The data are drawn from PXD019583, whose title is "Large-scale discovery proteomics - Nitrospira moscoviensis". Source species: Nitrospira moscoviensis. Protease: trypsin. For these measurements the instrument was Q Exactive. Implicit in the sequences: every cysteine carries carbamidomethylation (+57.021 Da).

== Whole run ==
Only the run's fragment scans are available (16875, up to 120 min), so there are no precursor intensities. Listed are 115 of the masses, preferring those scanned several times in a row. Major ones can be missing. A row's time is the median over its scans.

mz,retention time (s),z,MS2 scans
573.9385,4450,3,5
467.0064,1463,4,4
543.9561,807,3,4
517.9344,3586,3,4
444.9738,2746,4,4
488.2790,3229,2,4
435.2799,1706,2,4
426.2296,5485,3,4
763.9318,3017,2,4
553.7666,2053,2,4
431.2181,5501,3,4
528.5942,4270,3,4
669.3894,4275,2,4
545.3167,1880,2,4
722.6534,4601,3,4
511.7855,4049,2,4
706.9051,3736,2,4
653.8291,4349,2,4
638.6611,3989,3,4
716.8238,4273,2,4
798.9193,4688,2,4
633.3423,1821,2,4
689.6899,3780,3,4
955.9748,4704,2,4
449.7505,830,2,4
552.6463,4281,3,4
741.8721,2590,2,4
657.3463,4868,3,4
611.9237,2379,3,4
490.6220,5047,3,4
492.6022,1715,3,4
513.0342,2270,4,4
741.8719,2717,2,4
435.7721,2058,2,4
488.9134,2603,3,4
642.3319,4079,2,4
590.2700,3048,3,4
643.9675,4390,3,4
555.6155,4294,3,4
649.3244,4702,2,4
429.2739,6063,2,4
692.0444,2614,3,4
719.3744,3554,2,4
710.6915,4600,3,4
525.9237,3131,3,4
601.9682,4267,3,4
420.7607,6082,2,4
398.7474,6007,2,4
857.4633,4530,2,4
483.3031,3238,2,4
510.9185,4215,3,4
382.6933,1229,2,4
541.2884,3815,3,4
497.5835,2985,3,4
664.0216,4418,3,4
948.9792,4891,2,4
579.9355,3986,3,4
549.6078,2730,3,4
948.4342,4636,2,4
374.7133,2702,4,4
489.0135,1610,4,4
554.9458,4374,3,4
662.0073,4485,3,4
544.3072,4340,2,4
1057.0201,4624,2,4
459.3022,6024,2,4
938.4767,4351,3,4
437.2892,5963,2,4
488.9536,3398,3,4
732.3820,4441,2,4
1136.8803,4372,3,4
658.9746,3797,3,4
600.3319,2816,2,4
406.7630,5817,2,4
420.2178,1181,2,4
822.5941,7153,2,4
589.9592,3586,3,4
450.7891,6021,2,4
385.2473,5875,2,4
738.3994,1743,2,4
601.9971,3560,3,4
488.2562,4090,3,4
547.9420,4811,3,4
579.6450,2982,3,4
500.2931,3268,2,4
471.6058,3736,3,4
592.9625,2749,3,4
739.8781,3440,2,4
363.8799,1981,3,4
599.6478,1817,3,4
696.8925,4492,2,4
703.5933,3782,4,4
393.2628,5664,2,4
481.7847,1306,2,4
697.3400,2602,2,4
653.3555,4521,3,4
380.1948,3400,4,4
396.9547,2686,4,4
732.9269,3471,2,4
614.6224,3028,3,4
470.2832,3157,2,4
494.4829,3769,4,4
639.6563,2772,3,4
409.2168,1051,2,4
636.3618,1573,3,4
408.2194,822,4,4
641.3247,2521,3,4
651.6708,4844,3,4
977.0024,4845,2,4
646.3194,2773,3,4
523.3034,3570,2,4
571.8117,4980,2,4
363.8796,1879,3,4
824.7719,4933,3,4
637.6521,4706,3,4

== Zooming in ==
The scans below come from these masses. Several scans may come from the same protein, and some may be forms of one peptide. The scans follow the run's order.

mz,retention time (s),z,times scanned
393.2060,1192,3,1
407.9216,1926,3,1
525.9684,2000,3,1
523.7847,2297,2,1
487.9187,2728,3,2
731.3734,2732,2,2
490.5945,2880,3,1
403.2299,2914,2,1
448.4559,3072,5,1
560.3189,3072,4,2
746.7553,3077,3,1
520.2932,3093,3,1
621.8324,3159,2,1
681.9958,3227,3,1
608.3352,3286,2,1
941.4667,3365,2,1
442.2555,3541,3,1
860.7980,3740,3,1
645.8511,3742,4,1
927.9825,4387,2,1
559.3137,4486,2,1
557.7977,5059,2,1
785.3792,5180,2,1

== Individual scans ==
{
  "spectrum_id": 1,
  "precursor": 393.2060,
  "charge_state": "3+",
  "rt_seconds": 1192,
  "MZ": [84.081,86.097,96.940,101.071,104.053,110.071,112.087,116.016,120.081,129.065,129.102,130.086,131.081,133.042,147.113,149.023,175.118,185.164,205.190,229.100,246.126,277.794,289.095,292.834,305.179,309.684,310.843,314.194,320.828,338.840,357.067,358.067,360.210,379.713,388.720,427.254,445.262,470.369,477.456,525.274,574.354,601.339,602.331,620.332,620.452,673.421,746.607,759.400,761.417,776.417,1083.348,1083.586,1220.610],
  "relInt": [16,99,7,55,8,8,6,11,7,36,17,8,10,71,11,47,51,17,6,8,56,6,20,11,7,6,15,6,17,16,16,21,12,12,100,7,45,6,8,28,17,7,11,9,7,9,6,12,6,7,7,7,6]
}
Peptide matches:
* GACIGTSSLRR [confident]
From: Porphobilinogen deaminase (hemC, A0A0K2GB73)
Fragment ions: imm L/I 86.097, a2 101.071, imm R-NH3 112.087, b2 129.065, imm C(cam) 133.042, y1 175.118, b3 289.095, y5++ 309.684, y2-NH3 314.194, y6++ 360.210, y7-H2O++ 379.713, y7++ 388.720, y8++ 445.262, y9++ 525.274, y5-NH3 601.339, y7-NH3 759.400

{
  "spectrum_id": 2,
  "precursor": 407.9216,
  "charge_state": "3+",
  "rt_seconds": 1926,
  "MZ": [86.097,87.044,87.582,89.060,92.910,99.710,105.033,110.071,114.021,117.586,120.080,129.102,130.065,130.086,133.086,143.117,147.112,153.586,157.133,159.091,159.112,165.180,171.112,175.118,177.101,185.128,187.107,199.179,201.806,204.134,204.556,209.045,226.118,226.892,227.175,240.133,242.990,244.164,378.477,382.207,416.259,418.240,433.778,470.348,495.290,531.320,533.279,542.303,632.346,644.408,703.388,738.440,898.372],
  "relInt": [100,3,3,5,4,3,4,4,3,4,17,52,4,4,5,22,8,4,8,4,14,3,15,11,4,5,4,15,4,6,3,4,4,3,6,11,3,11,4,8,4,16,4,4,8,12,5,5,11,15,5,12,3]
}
Peptide matches:
* IIEKPGAGVLPK [probable]
From: a variant or close relative of Uncharacterized protein (NITMOv2_3924, A0A0K2GHH2)
Fragment ions: imm L/I 86.097, y1-H2O 129.102, y1-NH3 130.086, y1 147.112, a2 199.179, internal-PGA 226.118, b2 227.175, y2 244.164, internal-PGAGV 382.207, y9++ 433.778, internal-PGAGVL 495.290, y8 738.440

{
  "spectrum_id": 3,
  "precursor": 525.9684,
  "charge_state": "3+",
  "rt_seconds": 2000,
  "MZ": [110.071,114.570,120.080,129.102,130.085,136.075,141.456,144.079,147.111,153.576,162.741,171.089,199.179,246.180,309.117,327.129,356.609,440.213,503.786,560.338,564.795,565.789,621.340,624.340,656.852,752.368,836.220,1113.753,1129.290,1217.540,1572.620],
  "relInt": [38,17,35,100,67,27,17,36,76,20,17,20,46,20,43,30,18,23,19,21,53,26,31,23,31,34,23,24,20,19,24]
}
Peptide matches:
* QSQLLHARPDIAVK [probable]
From: Porphobilinogen deaminase (hemC, A0A0K2GB73)
Fragment ions: imm H 110.071, y1-H2O 129.102, y1-NH3 130.085, y1 147.111, y2 246.180, b3-NH3 327.129, b4-NH3 440.213, y9++ 503.786, y10++ 560.338, b10-H2O++ 564.795, b11-H2O++ 621.340, b12-H2O++ 656.852

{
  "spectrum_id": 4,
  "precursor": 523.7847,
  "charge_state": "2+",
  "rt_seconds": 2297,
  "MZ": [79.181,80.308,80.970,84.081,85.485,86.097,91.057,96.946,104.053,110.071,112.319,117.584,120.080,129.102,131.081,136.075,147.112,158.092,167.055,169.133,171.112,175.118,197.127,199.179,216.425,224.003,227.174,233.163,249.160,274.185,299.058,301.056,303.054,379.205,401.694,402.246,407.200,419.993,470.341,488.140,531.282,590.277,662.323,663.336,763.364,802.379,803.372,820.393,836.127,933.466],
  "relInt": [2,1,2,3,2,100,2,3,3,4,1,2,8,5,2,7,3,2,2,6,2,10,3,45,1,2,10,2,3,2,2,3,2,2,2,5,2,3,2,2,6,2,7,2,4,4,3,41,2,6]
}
Peptide matches:
* LLGTMEQVR [confident]
From: histidine kinase (NITMOv2_2503, A0A0K2GD94)
Fragment ions: imm L/I 86.097, imm M 104.053, y1-NH3 158.092, internal-LG 171.112, y1 175.118, a2 199.179, b2 227.174, y2 274.185, y7-H2O++ 401.694, y3 402.246, y4 531.282, y5 662.323, y6 763.364, y7-H2O 802.379, y7-NH3 803.372, y7 820.393, y8 933.466

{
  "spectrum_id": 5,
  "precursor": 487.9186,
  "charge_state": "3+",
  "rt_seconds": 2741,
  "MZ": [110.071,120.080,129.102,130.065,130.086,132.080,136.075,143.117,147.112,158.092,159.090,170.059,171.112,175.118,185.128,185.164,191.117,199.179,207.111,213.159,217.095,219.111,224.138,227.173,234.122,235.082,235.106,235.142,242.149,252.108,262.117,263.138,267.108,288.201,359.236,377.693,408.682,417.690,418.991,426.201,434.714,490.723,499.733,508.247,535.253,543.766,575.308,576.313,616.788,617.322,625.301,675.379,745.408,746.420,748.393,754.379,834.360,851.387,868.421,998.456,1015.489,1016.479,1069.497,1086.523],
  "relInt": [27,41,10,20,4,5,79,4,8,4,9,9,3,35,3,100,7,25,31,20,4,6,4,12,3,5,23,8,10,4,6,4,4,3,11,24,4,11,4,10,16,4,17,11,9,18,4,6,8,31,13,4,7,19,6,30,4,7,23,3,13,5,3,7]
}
Peptide matches:
* LVYAFNHEEAIR [confident]
From: Uncharacterized protein (NITMOv2_4828, A0A0K2GJT0)
Fragment ions: imm H 110.071, imm F 120.080, imm Y 136.075, y1-NH3 158.092, y1 175.118, internal-AI 185.128, a2 185.164, internal-AF-CO 191.117, internal-YA-CO 207.111, b2 213.159, internal-AF 219.111, internal-FN-CO 234.122, internal-YA 235.106, internal-VY-CO 235.142, internal-NH 252.108, internal-FN 262.117, internal-VY 263.138, internal-HE 267.108, y2 288.201, y3 359.236, y6++ 377.693, y7-NH3++ 426.201, y7++ 434.714, y8-NH3++ 499.733, y8++ 508.247, y9-NH3++ 535.253, y9++ 543.766, b5-H2O 576.313, y10-NH3++ 616.788, y5 617.322, y10++ 625.301, y6 754.379, y7-NH3 851.387, y7 868.421, y8-NH3 998.456, y8 1015.489, y9-NH3 1069.497, y9 1086.523

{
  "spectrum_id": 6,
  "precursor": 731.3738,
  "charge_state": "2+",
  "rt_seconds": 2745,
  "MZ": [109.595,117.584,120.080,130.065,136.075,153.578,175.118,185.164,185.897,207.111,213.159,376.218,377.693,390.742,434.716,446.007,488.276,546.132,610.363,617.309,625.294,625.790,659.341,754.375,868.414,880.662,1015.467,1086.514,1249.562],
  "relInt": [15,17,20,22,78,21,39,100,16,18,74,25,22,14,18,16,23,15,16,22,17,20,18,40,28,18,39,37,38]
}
Same neutral mass as scan 5, at another charge and at about the same time. Shared peaks include that scan's y5, y6, y6++, y7, y7++, y8, y9 and y10++.
Peptide matches:
* LVYAFNHEEAIR [confident]
From: Uncharacterized protein (NITMOv2_4828, A0A0K2GJT0)
Fragment ions: imm F 120.080, imm Y 136.075, y1 175.118, a2 185.164, b2 213.159, b3 376.218, y6++ 377.693, y7++ 434.716, y4 488.276, y5 617.309, y10++ 625.294, y10++ M+1 625.790, y6 754.375, y7 868.414, y8 1015.467, y9 1086.514, y10 1249.562

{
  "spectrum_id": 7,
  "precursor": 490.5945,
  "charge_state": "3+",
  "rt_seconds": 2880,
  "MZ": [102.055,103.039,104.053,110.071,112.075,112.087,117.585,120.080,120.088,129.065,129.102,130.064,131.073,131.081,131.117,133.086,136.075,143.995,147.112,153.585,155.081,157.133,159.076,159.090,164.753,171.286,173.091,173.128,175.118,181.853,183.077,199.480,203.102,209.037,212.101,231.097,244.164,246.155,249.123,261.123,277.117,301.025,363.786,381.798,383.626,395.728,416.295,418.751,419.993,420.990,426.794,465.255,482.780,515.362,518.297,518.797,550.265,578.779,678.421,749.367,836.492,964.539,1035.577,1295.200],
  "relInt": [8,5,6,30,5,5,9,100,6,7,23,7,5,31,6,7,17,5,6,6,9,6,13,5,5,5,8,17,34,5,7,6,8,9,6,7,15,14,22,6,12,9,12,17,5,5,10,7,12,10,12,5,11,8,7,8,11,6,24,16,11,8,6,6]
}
Peptide matches:
* SAFEAGASAYVLKR [confident]
From: Response regulator, LuxR family (NITMOv2_4017, A0A0K2GHK1)
Fragment ions: imm E 102.055, imm R-NH3 112.087, imm F 120.080, a2 131.081, imm Y 136.075, b2 159.076, y1 175.118, y3 416.295, y7++ 418.751, y9++ 482.780, y4 515.362, y10++ 518.297, y10++ M+1 518.797, y5 678.421, y7 836.492, y9 964.539, y10 1035.577

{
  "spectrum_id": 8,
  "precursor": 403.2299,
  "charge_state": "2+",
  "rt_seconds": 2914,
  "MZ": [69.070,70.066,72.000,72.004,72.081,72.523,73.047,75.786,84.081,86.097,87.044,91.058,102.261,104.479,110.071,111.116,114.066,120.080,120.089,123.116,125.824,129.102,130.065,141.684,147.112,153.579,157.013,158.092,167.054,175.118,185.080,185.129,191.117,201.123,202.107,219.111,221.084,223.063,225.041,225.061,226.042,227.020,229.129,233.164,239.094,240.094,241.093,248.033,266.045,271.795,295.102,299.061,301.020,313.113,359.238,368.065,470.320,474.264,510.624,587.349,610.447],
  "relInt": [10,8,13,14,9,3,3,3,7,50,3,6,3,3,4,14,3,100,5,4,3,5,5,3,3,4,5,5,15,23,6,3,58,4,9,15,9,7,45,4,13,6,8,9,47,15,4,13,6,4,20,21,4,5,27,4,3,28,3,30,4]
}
Peptide matches:
* AFLDIAR [probable]
From: tRNA(Ile)-lysidine synthase (tilS, A0A0K2GB77)
Fragment ions: imm L/I 86.097, imm F 120.080, y1-NH3 158.092, y1 175.118, internal-IA 185.129, a2 191.117, b2 219.111, y2-NH3 229.129, y3 359.238, y4 474.264, y5 587.349

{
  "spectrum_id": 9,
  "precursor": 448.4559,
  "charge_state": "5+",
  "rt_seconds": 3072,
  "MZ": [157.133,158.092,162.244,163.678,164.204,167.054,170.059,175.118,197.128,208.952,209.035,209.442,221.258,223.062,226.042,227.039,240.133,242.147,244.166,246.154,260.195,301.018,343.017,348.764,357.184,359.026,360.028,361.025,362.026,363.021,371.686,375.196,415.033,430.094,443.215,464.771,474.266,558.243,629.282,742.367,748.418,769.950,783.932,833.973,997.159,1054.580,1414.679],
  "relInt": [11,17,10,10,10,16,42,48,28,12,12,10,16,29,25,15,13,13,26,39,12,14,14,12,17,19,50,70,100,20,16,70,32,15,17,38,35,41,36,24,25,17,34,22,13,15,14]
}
Peptide matches:
* AALEKEPLKRPFDAVVVEAR [probable]
From: DNA binding HTH domain-containing protein (NITMOv2_0331, A0A0K2G7C4)
Fragment ions: y1-NH3 158.092, y1 175.118, y2 246.154, y3-H2O 357.184, y3 375.196, y4 474.266, b13++ 748.418, b14++ 783.932

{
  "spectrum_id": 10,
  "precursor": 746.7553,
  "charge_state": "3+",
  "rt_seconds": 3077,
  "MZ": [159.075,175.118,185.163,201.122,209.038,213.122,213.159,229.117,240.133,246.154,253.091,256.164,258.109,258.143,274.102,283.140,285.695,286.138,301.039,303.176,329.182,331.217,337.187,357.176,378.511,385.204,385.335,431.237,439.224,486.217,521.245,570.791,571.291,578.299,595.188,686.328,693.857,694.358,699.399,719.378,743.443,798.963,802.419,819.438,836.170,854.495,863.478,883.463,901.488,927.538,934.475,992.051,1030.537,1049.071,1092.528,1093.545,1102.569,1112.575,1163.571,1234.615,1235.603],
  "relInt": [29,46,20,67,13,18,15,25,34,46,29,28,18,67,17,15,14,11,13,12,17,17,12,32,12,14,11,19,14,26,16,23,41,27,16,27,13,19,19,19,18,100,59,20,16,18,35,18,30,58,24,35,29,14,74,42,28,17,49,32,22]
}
Peptide matches:
* AALEKEPLKRPFDAVVVEAR [probable]
From: DNA binding HTH domain-containing protein (NITMOv2_0331, A0A0K2G7C4)
Fragment ions: y1 175.118, y2 246.154, b3 256.164, internal-DAV 286.138, b4 385.204, y18+++ 699.399, y7 743.443, y14++ 798.963, y15++ 863.478, y16++ 927.538, y17++ 992.051, y10 1102.569

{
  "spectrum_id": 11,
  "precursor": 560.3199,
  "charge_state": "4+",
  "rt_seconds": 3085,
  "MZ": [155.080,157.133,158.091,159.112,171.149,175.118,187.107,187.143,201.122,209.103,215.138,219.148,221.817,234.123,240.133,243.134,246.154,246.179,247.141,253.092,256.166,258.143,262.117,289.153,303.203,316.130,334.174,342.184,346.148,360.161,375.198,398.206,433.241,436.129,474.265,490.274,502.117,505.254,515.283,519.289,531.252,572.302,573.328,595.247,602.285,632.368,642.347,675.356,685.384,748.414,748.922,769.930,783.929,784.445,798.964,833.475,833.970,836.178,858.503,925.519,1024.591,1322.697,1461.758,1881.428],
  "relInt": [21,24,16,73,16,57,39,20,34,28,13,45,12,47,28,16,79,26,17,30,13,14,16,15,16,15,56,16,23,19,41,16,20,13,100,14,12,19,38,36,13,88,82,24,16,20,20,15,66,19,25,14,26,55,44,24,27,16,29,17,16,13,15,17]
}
The same neutral mass as scan 10, in a different charge state and at about the same time. Shared peaks include that scan's b3, y1, y2 and y14++.
Peptide matches:
* AALEKEPLKRPFDAVVVEAR [probable]
From: DNA binding HTH domain-containing protein (NITMOv2_0331, A0A0K2G7C4)
Fragment ions: y1-NH3 158.091, y1 175.118, y2 246.154, b3 256.166, y3 375.198, y4 474.265, y5 573.328, b6 642.347, y12-NH3++ 685.384, b13++ 748.414, b13++ M+1 748.922, b14++ 783.929, y14++ 798.964, b15++ 833.475, b15++ M+1 833.970

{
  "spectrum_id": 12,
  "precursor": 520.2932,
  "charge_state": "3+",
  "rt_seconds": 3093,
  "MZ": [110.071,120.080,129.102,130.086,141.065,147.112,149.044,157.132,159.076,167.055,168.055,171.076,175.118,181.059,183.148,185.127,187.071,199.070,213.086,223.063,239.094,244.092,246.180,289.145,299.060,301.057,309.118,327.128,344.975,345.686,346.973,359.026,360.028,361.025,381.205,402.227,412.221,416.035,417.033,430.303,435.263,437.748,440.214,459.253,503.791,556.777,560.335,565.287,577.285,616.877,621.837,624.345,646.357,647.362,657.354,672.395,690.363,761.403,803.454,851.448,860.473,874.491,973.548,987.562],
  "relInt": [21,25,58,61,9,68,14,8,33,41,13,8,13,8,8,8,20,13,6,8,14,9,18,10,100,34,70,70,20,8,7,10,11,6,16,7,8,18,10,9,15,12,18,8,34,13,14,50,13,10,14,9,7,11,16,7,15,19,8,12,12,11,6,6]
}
Compared with scan 3, the neutral mass is about 17.03 Da lighter. Recurring here: that scan's y1, y2, y9++ and y10++.
Peptide matches:
* (pyro)-QSQLLHARPDIAVK [confident]
From: Porphobilinogen deaminase (hemC, A0A0K2GB73)
Fragment ions: imm H 110.071, y1-H2O 129.102, y1-NH3 130.086, y1 147.112, internal-IA-CO 157.132, a2 171.076, b2-H2O 181.059, internal-IA 185.127, b2 199.070, internal-PD 213.086, y2 246.180, b3-H2O 309.118, b3 327.128, b6++ 345.686, b7++ 381.205, a4 412.221, y4 430.303, y8++ 435.263, b4 440.214, b8++ 459.253, y9++ 503.791, b10-NH3++ 556.777, y10++ 560.335, b10++ 565.287, y11++ 616.877, b11++ 621.837, b12++ 657.354, y12-NH3++ 672.395, b6 690.363, b7 761.403

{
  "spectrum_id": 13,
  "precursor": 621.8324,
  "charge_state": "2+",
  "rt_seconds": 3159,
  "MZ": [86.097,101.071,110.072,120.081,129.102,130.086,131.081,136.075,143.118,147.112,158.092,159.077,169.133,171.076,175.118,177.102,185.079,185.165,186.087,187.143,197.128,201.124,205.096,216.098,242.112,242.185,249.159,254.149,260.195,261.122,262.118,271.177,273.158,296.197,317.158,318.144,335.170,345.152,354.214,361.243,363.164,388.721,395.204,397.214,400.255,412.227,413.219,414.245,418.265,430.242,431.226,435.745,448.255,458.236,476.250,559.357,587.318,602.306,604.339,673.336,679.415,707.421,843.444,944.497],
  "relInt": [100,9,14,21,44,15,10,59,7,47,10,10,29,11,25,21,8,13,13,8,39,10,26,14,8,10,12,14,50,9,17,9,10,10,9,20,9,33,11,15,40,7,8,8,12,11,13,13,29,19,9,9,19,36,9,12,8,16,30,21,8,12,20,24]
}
Peptide matches:
* GAGLTGLAGMPAAR [confident]
From: tRNA(Ile)-lysidine synthase (tilS, A0A0K2GB77)
Fragment ions: imm L/I 86.097, a2 101.071, a3 158.092, y1 175.118, b3 186.087, y4-NH3 397.214, y4 414.245, y6 602.306, y7 673.336, y9 843.444, y10 944.497

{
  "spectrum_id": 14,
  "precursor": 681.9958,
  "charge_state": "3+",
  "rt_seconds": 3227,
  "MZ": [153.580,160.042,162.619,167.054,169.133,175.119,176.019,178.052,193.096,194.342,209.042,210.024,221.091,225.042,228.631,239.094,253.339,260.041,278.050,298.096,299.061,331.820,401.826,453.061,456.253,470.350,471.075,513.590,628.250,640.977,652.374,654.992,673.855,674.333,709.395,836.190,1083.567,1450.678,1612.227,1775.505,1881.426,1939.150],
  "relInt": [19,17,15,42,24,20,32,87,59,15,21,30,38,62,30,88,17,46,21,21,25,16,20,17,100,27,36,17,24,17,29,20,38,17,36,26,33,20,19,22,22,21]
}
Peptide matches:
* GYISTAAHCPFEGPVPPSR with an M+1 precursor [probable]
From: 3-hydroxymethyl-3-methylglutaryl-CoA lyase, cytoplasmic (Hmgcll, A0A0K2G6L9)
Fragment ions: y1 175.119, a2 193.096, b2 221.091, y4++ 228.631, y4 456.253, y6 652.374, y7 709.395, y13 1450.678

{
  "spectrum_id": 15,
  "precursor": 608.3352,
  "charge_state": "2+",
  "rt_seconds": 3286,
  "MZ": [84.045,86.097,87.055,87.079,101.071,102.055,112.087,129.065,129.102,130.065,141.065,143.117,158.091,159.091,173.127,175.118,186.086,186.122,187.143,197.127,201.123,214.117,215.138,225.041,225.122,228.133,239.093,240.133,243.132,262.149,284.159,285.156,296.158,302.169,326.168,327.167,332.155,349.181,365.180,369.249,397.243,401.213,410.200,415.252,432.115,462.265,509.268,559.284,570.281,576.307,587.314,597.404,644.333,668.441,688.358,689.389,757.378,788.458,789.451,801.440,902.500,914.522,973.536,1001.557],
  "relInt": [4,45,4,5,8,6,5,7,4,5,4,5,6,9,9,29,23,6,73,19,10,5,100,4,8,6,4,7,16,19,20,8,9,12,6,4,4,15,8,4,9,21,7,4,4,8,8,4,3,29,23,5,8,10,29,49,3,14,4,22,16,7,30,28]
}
Peptide matches:
* EIANVLNISSR [confident]
From: Response regulator, LuxR family (NITMOv2_4017, A0A0K2GHK1)
Fragment ions: imm E-H2O 84.045, imm L/I 86.097, imm N 87.055, a1 102.055, imm R-NH3 112.087, y1-NH3 158.091, internal-IS-CO 173.127, y1 175.118, internal-AN 186.086, internal-NV-CO 186.122, internal-IS 201.123, internal-NV 214.117, a2 215.138, b2-H2O 225.122, internal-LN 228.133, b2 243.132, y2 262.149, internal-ANV 285.156, b3-H2O 296.158, y3-NH3 332.155, y3 349.181, b4-H2O 410.200, y4 462.265, b5-H2O 509.268, y5-NH3 559.284, y5 576.307, y6 689.389, y7 788.458, y8 902.500, y9 973.536
Likely also present: TLSLITPVESR, 2+, precursor 608.35. Ions: b3 302.169, b4 415.252, y5 587.314, y6 688.358, y7 801.440, y8 914.522, y9 1001.557

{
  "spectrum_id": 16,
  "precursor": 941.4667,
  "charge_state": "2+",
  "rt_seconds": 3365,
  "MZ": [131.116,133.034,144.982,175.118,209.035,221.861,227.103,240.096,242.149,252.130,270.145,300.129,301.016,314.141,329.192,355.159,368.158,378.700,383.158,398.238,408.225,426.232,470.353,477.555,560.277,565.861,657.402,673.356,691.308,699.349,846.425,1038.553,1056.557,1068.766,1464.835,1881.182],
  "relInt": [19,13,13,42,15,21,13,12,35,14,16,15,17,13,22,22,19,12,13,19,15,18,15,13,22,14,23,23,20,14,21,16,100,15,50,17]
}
Peptide matches: no confident match

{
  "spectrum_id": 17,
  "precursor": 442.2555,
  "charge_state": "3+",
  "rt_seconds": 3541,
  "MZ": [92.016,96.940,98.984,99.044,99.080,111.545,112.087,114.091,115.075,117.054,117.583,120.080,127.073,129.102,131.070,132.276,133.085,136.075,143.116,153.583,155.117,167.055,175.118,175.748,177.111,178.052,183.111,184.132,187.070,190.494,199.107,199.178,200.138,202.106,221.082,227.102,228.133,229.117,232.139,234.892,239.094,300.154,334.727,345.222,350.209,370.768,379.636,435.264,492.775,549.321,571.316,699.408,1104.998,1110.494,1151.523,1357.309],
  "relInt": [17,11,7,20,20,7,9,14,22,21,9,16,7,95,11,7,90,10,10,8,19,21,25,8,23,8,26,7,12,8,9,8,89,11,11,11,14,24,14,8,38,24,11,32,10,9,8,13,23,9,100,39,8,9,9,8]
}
Peptide matches:
* NLLDAVKPEIGR [confident]
From: 3-hydroxymethyl-3-methylglutaryl-CoA lyase, cytoplasmic (Hmgcll, A0A0K2G6L9)
Fragment ions: imm R-NH3 112.087, y1 175.118, a2 200.138, b2 228.133, y2 232.139, internal-LDA 300.154, y3 345.222, y6++ 350.209, y8++ 435.264, y9++ 492.775, y10++ 549.321, y5 571.316, y6 699.408

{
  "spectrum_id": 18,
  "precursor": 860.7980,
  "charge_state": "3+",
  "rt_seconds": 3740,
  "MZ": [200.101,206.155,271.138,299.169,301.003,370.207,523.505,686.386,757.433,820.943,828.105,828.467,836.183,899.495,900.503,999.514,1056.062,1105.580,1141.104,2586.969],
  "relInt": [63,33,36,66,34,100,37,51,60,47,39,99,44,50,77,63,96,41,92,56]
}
Peptide matches:
* VAQAVLELDREKDNVAAAQLAAQR with an M+1 precursor [probable]
From: histidine kinase (NITMOv2_2503, A0A0K2GD94)
Fragment ions: internal-AQ 200.101, internal-AQA 271.138, b3 299.169, b4 370.207, y6 686.386, y7 757.433, y15++ 820.943, y8 828.467, y9 899.495, y9 M+1 900.503, y18++ 999.514, y19++ 1056.062, y20++ 1105.580, y21++ 1141.104

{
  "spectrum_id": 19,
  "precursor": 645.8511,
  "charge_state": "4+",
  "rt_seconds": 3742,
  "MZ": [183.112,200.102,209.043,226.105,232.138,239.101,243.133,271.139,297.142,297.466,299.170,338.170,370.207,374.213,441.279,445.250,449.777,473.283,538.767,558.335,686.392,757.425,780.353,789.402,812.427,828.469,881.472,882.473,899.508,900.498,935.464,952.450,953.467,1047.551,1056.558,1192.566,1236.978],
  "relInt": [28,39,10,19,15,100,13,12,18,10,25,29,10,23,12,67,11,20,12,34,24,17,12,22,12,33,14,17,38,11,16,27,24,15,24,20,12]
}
Peptide matches:
* VAQAVLELDREKDNVAAAQLAAQR with an M+1 precursor [probable]
From: histidine kinase (NITMOv2_2503, A0A0K2GD94)
Fragment ions: internal-AQA 271.139, b3 299.170, b4 370.207, y3 374.213, y4 445.250, y5 558.335, y6 686.392, y7 757.425, y15-NH3++ 812.427, y8 828.469, y9-NH3 882.473, y9 899.508, y19-NH3++ 1047.551

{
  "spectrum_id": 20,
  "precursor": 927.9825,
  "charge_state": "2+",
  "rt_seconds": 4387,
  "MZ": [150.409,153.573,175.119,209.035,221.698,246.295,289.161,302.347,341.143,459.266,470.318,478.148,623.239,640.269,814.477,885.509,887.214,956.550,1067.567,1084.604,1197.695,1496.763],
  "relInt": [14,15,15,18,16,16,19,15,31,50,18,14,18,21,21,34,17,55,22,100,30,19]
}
Peptide matches:
* ETQGNQIQAAELLGLNR [confident]
From: DNA binding HTH domain-containing protein (NITMOv2_0331, A0A0K2G7C4)
Fragment ions: y1 175.119, y2 289.161, b3-H2O 341.143, y4 459.266, b6-H2O 640.269, y7 814.477, y8 885.509, y9 956.550, y10 1084.604, y11 1197.695

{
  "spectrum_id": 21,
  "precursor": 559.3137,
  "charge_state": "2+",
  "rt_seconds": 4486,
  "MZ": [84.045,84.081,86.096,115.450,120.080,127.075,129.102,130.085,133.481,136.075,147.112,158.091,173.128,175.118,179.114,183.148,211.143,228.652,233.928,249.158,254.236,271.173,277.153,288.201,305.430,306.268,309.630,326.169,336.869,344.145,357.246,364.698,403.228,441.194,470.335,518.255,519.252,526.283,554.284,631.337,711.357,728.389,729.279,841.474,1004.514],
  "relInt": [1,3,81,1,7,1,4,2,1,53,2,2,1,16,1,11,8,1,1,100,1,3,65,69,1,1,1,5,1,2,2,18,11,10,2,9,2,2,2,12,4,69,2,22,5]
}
Peptide matches:
* IYLPLDDLR [confident]
From: Phytoene synthase (crtB, A0A0K2GA75)
Fragment ions: imm L/I 86.096, imm Y 136.075, y1-NH3 158.091, y1 175.118, internal-LP-CO 183.148, internal-LP 211.143, a2 249.158, y2-NH3 271.173, b2 277.153, y2 288.201, internal-PLD 326.169, internal-LDD 344.145, y6++ 364.698, y3 403.228, internal-PLDD 441.194, y4 518.255, y5 631.337, y6-NH3 711.357, y6 728.389, y7 841.474

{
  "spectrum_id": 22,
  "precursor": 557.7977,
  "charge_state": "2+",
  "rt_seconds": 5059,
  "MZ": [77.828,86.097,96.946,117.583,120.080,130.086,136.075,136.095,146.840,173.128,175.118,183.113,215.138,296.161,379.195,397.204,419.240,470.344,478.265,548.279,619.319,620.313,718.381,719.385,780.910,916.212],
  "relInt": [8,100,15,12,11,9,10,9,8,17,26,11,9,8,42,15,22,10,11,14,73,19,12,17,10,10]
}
Peptide matches:
* (pyro)-QALTVAEIMR [confident]
From: Phytoene synthase (crtB, A0A0K2GA75)
Fragment ions: imm L/I 86.097, y1 175.118, internal-LT 215.138, b3 296.161, b4-H2O 379.195, b4 397.204, y3 419.240, b5-H2O 478.265, y4 548.279, y5 619.319, y6 718.381

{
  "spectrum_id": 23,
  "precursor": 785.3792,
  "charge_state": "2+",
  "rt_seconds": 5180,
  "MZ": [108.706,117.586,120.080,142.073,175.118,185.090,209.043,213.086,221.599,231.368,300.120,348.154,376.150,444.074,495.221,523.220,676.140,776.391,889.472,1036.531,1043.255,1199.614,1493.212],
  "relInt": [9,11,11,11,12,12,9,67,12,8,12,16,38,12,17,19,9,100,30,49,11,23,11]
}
Peptide matches:
* ASPDYFLPEEFVR [probable]
From: FAD-binding FR-type domain-containing protein (NITMOv2_1592, A0A0K2GAL9)
Fragment ions: imm F 120.080, y1 175.118, internal-SP 185.090, internal-PD 213.086, internal-SPD 300.120, internal-PDY 376.150, internal-PDYF 523.220, y6 776.391, y7 889.472, y8 1036.531, y9 1199.614

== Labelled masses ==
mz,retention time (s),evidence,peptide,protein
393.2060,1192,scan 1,GACIGTSSLRR,hemC
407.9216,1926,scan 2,IIEKPGAGVLPK,a variant or close relative of Uncharacterized protein (A0A0K2GHH2)
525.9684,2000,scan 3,QSQLLHARPDIAVK,hemC
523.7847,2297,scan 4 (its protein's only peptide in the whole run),LLGTMEQVR,histidine kinase (A0A0K2GD94) (rests on one peptide)
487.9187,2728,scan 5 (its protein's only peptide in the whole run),LVYAFNHEEAIR,Uncharacterized protein (A0A0K2GJT0) (rests on one peptide)
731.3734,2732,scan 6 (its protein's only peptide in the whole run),LVYAFNHEEAIR,Uncharacterized protein (A0A0K2GJT0) (rests on one peptide)
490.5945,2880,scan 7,SAFEAGASAYVLKR,"Response regulator, LuxR family (A0A0K2GHK1)"
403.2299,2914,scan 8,AFLDIAR,tilS
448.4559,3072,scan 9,AALEKEPLKRPFDAVVVEAR,DNA binding HTH domain-containing protein (A0A0K2G7C4)
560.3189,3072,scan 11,AALEKEPLKRPFDAVVVEAR,DNA binding HTH domain-containing protein (A0A0K2G7C4)
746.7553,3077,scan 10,AALEKEPLKRPFDAVVVEAR,DNA binding HTH domain-containing protein (A0A0K2G7C4)
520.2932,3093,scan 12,(pyro)-QSQLLHARPDIAVK,hemC
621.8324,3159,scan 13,GAGLTGLAGMPAAR,tilS
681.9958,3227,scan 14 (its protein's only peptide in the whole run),GYISTAAHCPFEGPVPPSR with an M+1 precursor,Hmgcll (rests on one peptide)
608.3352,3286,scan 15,EIANVLNISSR,"Response regulator, LuxR family (A0A0K2GHK1)"
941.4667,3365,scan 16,not assigned,-
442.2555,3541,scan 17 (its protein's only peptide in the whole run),NLLDAVKPEIGR,Hmgcll (rests on one peptide)
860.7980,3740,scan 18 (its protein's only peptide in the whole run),VAQAVLELDREKDNVAAAQLAAQR with an M+1 precursor,histidine kinase (A0A0K2GD94) (rests on one peptide)
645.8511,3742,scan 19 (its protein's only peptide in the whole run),VAQAVLELDREKDNVAAAQLAAQR with an M+1 precursor,histidine kinase (A0A0K2GD94) (rests on one peptide)
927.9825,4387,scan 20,ETQGNQIQAAELLGLNR,DNA binding HTH domain-containing protein (A0A0K2G7C4)
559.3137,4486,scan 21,IYLPLDDLR,crtB
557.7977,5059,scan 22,(pyro)-QALTVAEIMR,crtB
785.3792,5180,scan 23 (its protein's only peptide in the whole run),ASPDYFLPEEFVR,FAD-binding FR-type domain-containing protein (A0A0K2GAL9) (rests on one peptide)

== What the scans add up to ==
- Scans 1, 3 and 12: 2 peptides of Porphobilinogen deaminase (hemC, A0A0K2GB73). These scans cover residues 127-151 of its 315 residues.
- Scans 4, 18 and 19: 2 peptides of histidine kinase (NITMOv2_2503, A0A0K2GD94). These scans cover residues 206-214 and 269-292 of its 528 residues.
- Scans 7 and 15: 2 peptides of Response regulator, LuxR family (NITMOv2_4017, A0A0K2GHK1). These scans cover residues 92-105 and 170-180 of its 214 residues.
- Scans 8 and 13: 2 peptides of tRNA(Ile)-lysidine synthase (tilS, A0A0K2GB77). These scans cover residues 127-133 and 160-173 of its 487 residues.
- Scans 9, 10, 11 and 20: 2 peptides of DNA binding HTH domain-containing protein (NITMOv2_0331, A0A0K2G7C4). These scans cover residues 39-58 and 155-171 of its 196 residues.
- Scans 14 and 17: 2 peptides of 3-hydroxymethyl-3-methylglutaryl-CoA lyase, cytoplasmic (Hmgcll, A0A0K2G6L9). These scans cover residues 172-190 and 222-233 of its 339 residues.
- Scans 21 and 22: 2 peptides of Phytoene synthase (crtB, A0A0K2GA75). These scans cover residues 177-185 and 234-243 of its 286 residues.